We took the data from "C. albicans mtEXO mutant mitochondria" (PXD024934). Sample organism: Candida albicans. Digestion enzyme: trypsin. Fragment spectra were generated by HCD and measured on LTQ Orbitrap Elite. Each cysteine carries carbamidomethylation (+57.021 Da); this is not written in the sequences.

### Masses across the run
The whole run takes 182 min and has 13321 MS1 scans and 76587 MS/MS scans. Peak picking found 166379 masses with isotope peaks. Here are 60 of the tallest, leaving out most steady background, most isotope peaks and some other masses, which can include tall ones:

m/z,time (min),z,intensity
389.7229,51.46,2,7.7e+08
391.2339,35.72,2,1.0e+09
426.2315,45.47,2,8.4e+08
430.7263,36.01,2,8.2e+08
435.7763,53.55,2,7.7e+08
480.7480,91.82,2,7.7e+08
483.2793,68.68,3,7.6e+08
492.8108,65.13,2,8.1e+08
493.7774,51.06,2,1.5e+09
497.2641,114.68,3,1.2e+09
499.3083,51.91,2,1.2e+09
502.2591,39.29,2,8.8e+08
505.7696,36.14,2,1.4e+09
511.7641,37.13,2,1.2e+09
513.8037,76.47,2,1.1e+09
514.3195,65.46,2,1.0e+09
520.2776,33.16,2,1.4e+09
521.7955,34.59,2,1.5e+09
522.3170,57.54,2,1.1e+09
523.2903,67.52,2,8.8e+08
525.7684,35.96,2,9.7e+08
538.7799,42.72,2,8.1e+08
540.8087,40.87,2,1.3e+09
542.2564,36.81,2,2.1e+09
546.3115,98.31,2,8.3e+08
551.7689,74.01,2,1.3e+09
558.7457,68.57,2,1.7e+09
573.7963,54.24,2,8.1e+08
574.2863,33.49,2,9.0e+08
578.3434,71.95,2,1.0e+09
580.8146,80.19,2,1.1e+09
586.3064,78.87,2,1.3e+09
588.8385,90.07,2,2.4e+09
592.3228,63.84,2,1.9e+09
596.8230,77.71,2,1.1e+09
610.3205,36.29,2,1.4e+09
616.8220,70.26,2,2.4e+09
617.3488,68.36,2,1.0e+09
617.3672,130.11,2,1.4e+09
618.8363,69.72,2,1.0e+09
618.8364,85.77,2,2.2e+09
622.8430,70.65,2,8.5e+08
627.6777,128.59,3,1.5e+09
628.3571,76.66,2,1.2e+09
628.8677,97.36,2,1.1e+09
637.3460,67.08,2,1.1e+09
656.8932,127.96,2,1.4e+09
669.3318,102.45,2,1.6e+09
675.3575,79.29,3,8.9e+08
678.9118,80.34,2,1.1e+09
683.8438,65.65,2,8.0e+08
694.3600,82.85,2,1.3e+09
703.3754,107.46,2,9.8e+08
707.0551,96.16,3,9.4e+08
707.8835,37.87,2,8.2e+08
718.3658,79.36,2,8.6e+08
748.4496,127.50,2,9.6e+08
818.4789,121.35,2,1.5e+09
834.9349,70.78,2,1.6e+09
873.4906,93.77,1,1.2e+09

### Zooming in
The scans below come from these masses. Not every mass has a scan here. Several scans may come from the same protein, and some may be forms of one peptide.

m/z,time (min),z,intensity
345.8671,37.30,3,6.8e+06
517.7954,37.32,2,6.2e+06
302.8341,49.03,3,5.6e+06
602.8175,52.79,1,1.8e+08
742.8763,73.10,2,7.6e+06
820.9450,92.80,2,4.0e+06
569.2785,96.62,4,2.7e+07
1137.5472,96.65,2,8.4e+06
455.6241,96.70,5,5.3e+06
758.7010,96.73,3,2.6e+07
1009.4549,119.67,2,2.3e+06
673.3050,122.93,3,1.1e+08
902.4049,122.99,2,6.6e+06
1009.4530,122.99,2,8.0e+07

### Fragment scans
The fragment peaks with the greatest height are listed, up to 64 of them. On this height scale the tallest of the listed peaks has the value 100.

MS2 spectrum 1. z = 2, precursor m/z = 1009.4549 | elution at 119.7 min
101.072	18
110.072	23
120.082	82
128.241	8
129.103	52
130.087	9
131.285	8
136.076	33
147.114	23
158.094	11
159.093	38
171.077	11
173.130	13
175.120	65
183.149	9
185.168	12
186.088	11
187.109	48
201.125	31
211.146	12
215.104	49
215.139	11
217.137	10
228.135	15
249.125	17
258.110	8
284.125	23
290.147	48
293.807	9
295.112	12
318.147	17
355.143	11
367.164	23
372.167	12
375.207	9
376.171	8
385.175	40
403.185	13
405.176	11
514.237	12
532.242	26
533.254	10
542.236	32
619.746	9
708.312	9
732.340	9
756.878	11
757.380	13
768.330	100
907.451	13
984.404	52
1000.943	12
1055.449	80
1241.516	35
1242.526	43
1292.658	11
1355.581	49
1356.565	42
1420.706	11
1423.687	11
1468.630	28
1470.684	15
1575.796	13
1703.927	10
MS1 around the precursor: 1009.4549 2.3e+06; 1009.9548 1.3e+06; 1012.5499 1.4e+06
Plausible peptides:
  DVSTFLNWASEPEHDDR (confident, 99%)
Fragment assignments: 110.072: immonium H | 120.082: immonium F | 158.094: y1-NH3 | 159.093: immonium W | 175.120: y1 | 187.109: a2 | 215.104: b2 | 228.135: int(LN) | 249.125: int(TF) | 284.125: b3-H2O | 290.147: y2 | 372.167: int(NWA) | 375.207: int(FLN) | 385.175: b4-H2O | 403.185: b4 | 405.176: y3 | 532.242: b5-H2O | 542.236: y4 | 768.330: y6 | 984.404: y8 | 1000.943: p-NH3++ | 1055.449: y9 | 1241.516: y10 | 1242.526: y10 13C | 1355.581: y11 | 1468.630: y12

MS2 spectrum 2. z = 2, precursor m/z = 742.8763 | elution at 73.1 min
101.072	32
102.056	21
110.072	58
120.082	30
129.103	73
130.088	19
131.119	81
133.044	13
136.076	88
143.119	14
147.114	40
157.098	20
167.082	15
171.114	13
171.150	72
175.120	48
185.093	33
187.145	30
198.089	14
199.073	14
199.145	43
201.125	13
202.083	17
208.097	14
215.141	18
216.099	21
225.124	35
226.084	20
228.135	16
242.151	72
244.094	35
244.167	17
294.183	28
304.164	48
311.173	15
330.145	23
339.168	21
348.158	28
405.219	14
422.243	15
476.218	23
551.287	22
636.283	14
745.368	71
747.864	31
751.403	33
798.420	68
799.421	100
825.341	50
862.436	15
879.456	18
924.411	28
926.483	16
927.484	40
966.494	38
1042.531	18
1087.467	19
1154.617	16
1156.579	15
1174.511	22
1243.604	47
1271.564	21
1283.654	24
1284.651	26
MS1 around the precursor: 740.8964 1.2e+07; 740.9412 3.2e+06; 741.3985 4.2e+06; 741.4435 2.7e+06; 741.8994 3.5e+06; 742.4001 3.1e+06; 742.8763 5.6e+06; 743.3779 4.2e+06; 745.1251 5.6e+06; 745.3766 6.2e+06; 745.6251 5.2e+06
Plausible peptides:
  LQSNYQSLEQFK (confident, 99%)
Fragment assignments: 101.072: immonium Q | 102.056: immonium E | 120.082: immonium F | 129.103: y1-H2O | 130.088: y1-NH3 | 136.076: immonium Y | 147.114: y1 | 225.124: b2-NH3 | 242.151: b2 | 294.183: y2 | 311.173: b3-H2O | 330.145: int(QSN) | 405.219: y3-NH3 | 422.243: y3 | 551.287: y4 | 751.403: y6 | 862.436: y7-NH3 | 879.456: y7 | 1042.531: y8 | 1156.579: y9 | 1243.604: y10

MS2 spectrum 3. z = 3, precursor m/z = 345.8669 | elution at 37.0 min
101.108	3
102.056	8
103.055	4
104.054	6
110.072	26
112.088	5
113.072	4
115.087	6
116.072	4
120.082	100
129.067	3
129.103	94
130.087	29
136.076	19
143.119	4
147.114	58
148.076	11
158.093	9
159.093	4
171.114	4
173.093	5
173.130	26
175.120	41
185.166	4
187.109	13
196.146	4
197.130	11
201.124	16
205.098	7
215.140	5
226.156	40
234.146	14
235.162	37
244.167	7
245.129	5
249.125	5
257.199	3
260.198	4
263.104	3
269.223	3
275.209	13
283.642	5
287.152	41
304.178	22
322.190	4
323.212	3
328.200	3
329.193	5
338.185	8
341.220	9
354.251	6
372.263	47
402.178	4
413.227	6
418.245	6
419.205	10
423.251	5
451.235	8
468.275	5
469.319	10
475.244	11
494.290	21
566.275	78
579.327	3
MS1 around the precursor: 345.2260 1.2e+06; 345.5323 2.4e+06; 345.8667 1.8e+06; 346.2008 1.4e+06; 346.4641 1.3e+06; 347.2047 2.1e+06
Plausible peptides:
  FRFDPPKK at M+1 (confident, 98%)
Fragment assignments: 101.108: immonium K | 112.088: immonium R-NH3 | 120.082: immonium F | 129.103: y1-H2O | 130.087: y1-NH3 | 147.114: y1 | 226.156: int(PK) | 235.162: y4++ | 257.199: y2-H2O | 263.104: int(FD) | 275.209: y2 | 283.642: b4++ | 287.152: b2-NH3 | 304.178: b2 | 323.212: int(PPK) | 354.251: y3-H2O | 372.263: y3 | 419.205: int(RFD) | 423.251: a3 | 469.319: y4 | 566.275: b4

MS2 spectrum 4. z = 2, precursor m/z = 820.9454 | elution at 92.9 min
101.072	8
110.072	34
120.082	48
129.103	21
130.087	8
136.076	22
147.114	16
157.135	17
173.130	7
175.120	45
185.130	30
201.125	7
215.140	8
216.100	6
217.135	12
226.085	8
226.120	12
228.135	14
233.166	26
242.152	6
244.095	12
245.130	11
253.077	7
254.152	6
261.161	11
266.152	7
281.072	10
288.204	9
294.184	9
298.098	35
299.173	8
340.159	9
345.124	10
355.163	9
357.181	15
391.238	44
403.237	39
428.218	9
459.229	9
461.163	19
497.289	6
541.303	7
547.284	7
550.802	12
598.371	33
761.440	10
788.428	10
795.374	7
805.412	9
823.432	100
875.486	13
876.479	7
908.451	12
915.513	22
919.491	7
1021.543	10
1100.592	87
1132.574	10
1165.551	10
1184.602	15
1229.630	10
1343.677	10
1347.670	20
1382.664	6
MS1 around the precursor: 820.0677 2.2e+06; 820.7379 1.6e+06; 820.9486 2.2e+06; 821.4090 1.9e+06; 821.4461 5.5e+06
Plausible peptides:
  LALNEPQNYPNVLR (confident, 99%)
Fragment assignments: 101.072: immonium Q | 136.076: immonium Y | 157.135: a2 | 175.120: y1 | 185.130: b2 | 288.204: y2 | 299.173: int(ALN) | 355.163: int(EPQ) | 357.181: int(LNE) | 428.218: int(ALNE) | 541.303: b5 | 550.802: y9++ | 598.371: y5 | 761.440: y6 | 875.486: y7 | 1100.592: y9 | 1229.630: y10 | 1343.677: y11

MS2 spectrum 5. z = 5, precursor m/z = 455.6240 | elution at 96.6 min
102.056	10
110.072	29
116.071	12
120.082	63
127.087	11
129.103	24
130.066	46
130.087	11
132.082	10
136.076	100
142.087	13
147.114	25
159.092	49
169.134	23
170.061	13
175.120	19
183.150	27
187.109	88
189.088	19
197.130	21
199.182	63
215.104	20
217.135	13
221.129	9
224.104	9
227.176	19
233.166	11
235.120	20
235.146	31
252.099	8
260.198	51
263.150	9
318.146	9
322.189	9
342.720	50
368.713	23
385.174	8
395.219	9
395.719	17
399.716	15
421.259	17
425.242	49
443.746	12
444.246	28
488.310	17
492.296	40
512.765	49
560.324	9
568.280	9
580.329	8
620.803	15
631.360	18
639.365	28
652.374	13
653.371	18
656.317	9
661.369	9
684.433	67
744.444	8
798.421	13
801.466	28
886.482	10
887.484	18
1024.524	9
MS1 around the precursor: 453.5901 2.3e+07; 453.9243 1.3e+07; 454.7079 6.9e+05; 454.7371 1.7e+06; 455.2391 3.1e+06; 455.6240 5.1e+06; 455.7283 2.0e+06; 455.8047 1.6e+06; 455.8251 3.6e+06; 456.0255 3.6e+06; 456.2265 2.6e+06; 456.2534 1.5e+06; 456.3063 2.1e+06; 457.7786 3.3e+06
Against scan 1, the neutral mass is about 256.19 Da heavier. Recurring here: that scan's b2. Shifted by that mass: scan 1's y3 to 661.369 (y5 here), y4 to 798.421 (y6 here), y6 to 1024.524 (y8 here).
Plausible peptides:
  DVSTFLNWASEPEHDDRKK (fairly confident, 90%)
Fragment assignments: 102.056: immonium E | 110.072: immonium H | 120.082: immonium F | 129.103: y1-H2O | 130.087: y1-NH3 | 147.114: y1 | 159.092: immonium W | 187.109: a2 | 215.104: b2 | 221.129: y5+++ | 385.174: b4-H2O | 399.716: y6++ | 512.765: y8++ | 568.280: y9-H2O++ | 620.803: y10++ | 656.317: y11++ | 661.369: y5 | 798.421: y6 | 1024.524: y8

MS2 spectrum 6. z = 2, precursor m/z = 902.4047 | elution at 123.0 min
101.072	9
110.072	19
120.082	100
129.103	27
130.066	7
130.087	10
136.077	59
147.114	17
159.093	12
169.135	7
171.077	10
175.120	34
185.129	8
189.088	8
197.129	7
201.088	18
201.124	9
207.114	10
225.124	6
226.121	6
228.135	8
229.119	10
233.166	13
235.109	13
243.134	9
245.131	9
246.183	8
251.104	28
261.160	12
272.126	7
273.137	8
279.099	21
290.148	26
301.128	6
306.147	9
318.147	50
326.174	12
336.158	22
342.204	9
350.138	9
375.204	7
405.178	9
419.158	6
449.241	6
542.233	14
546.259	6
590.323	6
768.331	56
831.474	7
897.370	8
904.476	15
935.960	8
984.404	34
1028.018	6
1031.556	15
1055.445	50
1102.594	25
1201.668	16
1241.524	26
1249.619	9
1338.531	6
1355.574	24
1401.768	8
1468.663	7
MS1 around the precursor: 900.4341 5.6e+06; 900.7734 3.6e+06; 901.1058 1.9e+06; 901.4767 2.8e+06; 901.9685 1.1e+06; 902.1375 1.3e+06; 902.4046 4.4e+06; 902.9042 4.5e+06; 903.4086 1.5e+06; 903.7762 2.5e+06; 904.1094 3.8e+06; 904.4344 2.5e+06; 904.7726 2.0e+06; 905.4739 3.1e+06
Compared with scan 1, this peptide measures about 214.10 Da lighter. The peaks in common include scan 1's y2, y3, y4, y6, y8, y9, y10 and y11. Moved by the same mass: scan 1's b4 to 189.088 (b2 here).
Plausible peptides:
  STFLNWASEPEHDDR (confident, 99%)
Fragment assignments: 110.072: immonium H | 120.082: immonium F | 159.093: immonium W | 171.077: b2-H2O | 175.120: y1 | 189.088: b2 | 228.135: int(LN) | 233.166: int(FL-CO) | 261.160: int(FL) | 290.148: y2 | 318.147: b3-H2O | 336.158: b3 | 375.204: int(FLN) | 405.178: y3 | 449.241: b4 | 542.233: y4 | 546.259: b5-NH3 | 768.331: y6 | 897.370: y7 | 984.404: y8 | 1055.445: y9 | 1241.524: y10 | 1338.531: y11-NH3 | 1355.574: y11 | 1468.663: y12

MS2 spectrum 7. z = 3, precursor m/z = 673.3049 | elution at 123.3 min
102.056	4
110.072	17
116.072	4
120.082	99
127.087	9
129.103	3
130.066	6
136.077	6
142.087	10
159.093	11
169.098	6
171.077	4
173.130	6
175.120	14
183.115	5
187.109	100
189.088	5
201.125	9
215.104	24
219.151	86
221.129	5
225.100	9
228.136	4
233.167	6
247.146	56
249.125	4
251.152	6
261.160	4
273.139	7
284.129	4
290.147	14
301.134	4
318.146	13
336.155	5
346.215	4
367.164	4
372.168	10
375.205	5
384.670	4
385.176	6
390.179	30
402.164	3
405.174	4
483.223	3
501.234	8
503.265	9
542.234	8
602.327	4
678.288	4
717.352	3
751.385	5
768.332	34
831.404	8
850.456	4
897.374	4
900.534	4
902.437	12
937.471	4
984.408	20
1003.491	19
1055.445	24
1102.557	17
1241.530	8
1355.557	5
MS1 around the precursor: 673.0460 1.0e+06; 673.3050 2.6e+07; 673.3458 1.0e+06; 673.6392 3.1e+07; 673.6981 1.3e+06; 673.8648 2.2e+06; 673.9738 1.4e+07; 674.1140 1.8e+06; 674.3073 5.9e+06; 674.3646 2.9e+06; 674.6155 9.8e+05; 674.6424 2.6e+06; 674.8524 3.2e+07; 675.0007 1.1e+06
The same neutral mass as scan 1, in a different charge state, but 4 min later. Shared peaks include scan 1's y2, y3, y4, y6, y8, y9, y10 and y11.
Plausible peptides:
  DVSTFLNWASEPEHDDR (confident, 99%)
Fragment assignments: 102.056: immonium E | 110.072: immonium H | 120.082: immonium F | 159.093: immonium W | 171.077: int(ST-H2O) | 175.120: y1 | 187.109: a2 | 189.088: int(ST) | 215.104: b2 | 221.129: int(TF-CO) | 228.136: int(LN) | 233.167: int(FL-CO) | 249.125: int(TF) | 261.160: int(FL) | 284.129: b3-H2O | 290.147: y2 | 318.146: int(STF-H2O) | 336.155: int(STF) | 372.168: int(NWA) | 375.205: int(FLN) | 384.670: y6++ | 385.176: b4-H2O | 405.174: y3 | 542.234: y4 | 678.288: y11++ | 768.332: y6 | 897.374: y7 | 984.408: y8 | 1055.445: y9 | 1241.530: y10 | 1355.557: y11

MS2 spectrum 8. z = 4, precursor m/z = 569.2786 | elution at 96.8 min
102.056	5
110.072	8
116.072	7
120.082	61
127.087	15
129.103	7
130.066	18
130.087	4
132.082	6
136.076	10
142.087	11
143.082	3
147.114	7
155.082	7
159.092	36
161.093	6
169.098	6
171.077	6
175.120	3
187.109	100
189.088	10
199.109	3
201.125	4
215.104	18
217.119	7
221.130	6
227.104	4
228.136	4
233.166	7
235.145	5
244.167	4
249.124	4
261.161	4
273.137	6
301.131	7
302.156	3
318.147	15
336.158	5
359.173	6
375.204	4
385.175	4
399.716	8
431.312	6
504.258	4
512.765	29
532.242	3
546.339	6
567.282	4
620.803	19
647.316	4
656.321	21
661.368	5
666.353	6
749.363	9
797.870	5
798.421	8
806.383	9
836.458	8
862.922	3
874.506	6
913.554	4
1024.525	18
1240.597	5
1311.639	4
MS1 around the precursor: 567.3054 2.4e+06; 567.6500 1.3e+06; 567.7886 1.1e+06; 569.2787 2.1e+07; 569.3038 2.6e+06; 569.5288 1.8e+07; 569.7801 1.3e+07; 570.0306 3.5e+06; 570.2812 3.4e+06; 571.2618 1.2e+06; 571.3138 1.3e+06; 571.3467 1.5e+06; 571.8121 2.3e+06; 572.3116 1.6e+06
Same neutral mass as scan 5, in a different charge state and at about the same time. The peaks in common include scan 5's y5, y5+++, y6, y6++, y8, y8++, y10++ and y11++.
Plausible peptides:
  DVSTFLNWASEPEHDDRKK (confident, 99%)
Fragment assignments: 102.056: immonium E | 110.072: immonium H | 120.082: immonium F | 129.103: y1-H2O | 130.087: y1-NH3 | 147.114: y1 | 159.092: immonium W | 161.093: int(ST-CO) | 171.077: int(ST-H2O) | 187.109: a2 | 189.088: int(ST) | 199.109: int(EP-CO) | 215.104: b2 | 221.130: y5+++ | 227.104: int(EP) | 228.136: int(LN) | 233.166: int(FL-CO) | 249.124: int(TF) | 261.161: int(FL) | 273.137: int(NW-CO) | 301.131: int(NW) | 318.147: int(STF-H2O) | 336.158: int(STF) | 375.204: int(FLN) | 385.175: b4-H2O | 399.716: y6++ | 431.312: y3 | 512.765: y8++ | 532.242: b5-H2O | 546.339: y4 | 620.803: y10++ | 647.316: y11-H2O++ | 656.321: y11++ | 661.368: y5 | 749.363: y12++ | 797.870: y13-NH3++ | 798.421: y6 | 806.383: y13++ | 862.922: y14++ | 1024.525: y8 | 1240.597: y10 | 1311.639: y11

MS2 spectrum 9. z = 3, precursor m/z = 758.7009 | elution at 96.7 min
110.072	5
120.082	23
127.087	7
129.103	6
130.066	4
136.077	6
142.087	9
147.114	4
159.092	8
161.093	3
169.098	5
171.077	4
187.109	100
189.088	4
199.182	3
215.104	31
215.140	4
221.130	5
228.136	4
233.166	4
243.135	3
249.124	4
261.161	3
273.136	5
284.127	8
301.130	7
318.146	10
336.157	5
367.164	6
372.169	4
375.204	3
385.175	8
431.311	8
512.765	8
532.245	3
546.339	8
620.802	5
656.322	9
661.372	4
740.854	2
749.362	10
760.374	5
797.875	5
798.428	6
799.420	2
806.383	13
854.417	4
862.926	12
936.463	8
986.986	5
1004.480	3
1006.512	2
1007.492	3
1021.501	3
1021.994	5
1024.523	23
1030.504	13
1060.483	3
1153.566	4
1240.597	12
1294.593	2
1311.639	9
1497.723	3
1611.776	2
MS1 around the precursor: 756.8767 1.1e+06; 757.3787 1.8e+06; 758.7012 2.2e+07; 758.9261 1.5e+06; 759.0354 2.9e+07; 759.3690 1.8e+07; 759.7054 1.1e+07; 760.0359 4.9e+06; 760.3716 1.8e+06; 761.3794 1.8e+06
The same neutral mass as scan 5, at another charge and at about the same time. Recurring here: scan 5's b2, y1, y5, y6, y8, y8++, y10++ and y11++.
Plausible peptides:
  DVSTFLNWASEPEHDDRKK (confident, 99%)
Fragment assignments: 110.072: immonium H | 120.082: immonium F | 129.103: y1-H2O | 147.114: y1 | 159.092: immonium W | 161.093: int(ST-CO) | 171.077: int(ST-H2O) | 187.109: a2 | 189.088: int(ST) | 215.104: b2 | 221.130: int(TF-CO) | 228.136: int(LN) | 233.166: int(FL-CO) | 249.124: int(TF) | 261.161: int(FL) | 273.136: int(NW-CO) | 284.127: b3-H2O | 301.130: int(NW) | 318.146: int(STF-H2O) | 336.157: int(STF) | 372.169: int(NWA) | 375.204: int(FLN) | 385.175: b4-H2O | 431.311: y3 | 512.765: y8++ | 532.245: b5-H2O | 546.339: y4 | 620.802: y10++ | 656.322: y11++ | 661.372: y5 | 740.854: y12-NH3++ | 749.362: y12++ | 797.875: y13-NH3++ | 798.428: y6 | 806.383: y13++ | 854.417: y14-NH3++ | 862.926: y14++ | 936.463: y15++ | 986.986: y16++ | 1006.512: y8-H2O | 1007.492: y8-NH3 | 1021.501: y17-H2O++ | 1021.994: y17-NH3++ | 1024.523: y8 | 1030.504: y17++ | 1153.566: y9 | 1240.597: y10 | 1311.639: y11 | 1497.723: y12

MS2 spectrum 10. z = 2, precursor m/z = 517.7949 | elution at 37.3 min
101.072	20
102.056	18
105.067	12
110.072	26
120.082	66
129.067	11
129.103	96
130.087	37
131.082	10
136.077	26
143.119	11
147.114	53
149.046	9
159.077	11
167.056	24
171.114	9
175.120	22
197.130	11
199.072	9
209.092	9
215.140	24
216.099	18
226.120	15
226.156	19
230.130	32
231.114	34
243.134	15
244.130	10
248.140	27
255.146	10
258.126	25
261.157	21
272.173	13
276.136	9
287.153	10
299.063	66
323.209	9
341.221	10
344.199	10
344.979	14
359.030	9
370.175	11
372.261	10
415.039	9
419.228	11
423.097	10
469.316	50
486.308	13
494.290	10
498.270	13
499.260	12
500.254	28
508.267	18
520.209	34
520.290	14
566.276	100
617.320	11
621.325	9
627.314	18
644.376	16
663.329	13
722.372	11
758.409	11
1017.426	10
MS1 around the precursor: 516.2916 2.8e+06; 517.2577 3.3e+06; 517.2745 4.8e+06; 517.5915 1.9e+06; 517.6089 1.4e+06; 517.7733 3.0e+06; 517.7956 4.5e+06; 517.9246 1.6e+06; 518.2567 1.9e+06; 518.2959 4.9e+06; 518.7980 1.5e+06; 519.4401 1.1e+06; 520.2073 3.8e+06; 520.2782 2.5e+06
Plausible peptides:
  FRFDPPKK (tentative, 55%)
  another sequence or form (tentative, 45%)
Fragment assignments: 120.082: immonium F | 129.103: y1-H2O | 130.087: y1-NH3 | 147.114: y1 | 287.153: b2-NH3 | 323.209: int(PPK) | 372.261: y3 | 469.316: y4 | 566.276: b4 | 663.329: b5

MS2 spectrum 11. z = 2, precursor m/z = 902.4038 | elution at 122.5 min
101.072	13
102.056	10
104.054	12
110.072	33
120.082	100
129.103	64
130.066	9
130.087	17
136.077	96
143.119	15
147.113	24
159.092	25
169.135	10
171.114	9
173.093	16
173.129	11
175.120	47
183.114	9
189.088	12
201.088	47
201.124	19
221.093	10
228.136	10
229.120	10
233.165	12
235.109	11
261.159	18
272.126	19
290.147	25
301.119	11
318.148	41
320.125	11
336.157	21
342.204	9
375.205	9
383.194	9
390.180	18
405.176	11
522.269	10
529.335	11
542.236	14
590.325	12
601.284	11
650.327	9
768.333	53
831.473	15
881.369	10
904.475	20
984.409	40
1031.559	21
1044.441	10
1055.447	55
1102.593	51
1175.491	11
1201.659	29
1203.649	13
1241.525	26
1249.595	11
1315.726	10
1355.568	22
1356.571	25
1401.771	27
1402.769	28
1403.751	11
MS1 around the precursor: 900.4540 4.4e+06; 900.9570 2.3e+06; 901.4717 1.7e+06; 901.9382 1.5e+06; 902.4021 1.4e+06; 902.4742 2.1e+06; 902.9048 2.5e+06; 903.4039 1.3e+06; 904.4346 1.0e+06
Same precursor as scan 6. The peaks in common include scan 6's y2, y3, y4, y6, y8, y9, y10 and y11.
Plausible peptides:
  STFLNWASEPEHDDR (confident, 99%)
Fragment assignments: 102.056: immonium E | 110.072: immonium H | 120.082: immonium F | 159.092: immonium W | 175.120: y1 | 189.088: b2 | 290.147: y2 | 318.148: b3-H2O | 336.157: b3 | 375.205: int(FLN) | 405.176: y3 | 542.236: y4 | 768.333: y6 | 984.409: y8 | 1055.447: y9 | 1241.525: y10 | 1355.568: y11 | 1356.571: y11 13C

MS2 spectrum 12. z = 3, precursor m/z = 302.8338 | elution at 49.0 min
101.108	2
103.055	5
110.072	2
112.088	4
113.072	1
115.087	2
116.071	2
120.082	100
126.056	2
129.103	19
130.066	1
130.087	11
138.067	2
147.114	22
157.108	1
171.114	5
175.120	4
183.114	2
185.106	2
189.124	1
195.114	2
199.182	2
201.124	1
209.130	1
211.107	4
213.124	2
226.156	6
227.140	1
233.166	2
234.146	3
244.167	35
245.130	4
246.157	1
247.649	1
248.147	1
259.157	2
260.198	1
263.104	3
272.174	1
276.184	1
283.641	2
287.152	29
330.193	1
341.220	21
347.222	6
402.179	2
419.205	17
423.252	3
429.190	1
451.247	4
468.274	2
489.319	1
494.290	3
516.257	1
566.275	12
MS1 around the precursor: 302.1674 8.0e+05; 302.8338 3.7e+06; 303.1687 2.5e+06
Plausible peptides:
  FRFDPPK (fairly confident, 95%)
Fragment assignments: 101.108: immonium K | 112.088: immonium R-NH3 | 120.082: immonium F | 129.103: y1-H2O | 130.087: y1-NH3 | 147.114: y1 | 171.114: y3++ | 195.114: int(PP) | 226.156: y2-H2O | 227.140: y2-NH3 | 244.167: y2 | 263.104: int(FD) | 276.184: a2 | 283.641: b4++ | 287.152: b2-NH3 | 341.220: y3 | 419.205: int(RFD) | 423.252: a3 | 451.247: b3 | 516.257: int(RFDP) | 566.275: b4

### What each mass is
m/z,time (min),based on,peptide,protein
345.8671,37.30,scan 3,FRFDPPKK at M+1,CYT1
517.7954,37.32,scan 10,FRFDPPKK (uncertain),"CYT1, if the peptide is right"
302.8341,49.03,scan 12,FRFDPPK,CYT1
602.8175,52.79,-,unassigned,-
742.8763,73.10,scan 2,LQSNYQSLEQFK,RNA-processing protein (A0A1D8PQP8)
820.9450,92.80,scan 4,LALNEPQNYPNVLR,RNA-processing protein (A0A1D8PQP8)
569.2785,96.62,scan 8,DVSTFLNWASEPEHDDRKK,CYT1
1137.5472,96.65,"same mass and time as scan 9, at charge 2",DVSTFLNWASEPEHDDRKK,CYT1
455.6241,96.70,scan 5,DVSTFLNWASEPEHDDRKK,CYT1
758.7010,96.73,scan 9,DVSTFLNWASEPEHDDRKK,CYT1
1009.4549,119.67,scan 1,DVSTFLNWASEPEHDDR,CYT1
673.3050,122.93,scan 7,DVSTFLNWASEPEHDDR,CYT1
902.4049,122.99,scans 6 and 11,STFLNWASEPEHDDR,CYT1
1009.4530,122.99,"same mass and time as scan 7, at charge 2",DVSTFLNWASEPEHDDR,CYT1

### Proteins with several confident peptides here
- Scans 1, 3, 5, 6, 7, 8, 9, 11 and 12: 5 peptides of Cytochrome b-c1 complex catalytic subunit, mitochondrial (CYT1, A0A1D8PHA3). These scans cover residues 231-249 and 281-288 of its 288 residues. Scan 10 may belong here too.
- Scans 2 and 4: 2 peptides of RNA-processing protein (CAALFM_C700780WA, A0A1D8PQP8). These scans cover residues 22-35 and 274-285 of its 764 residues.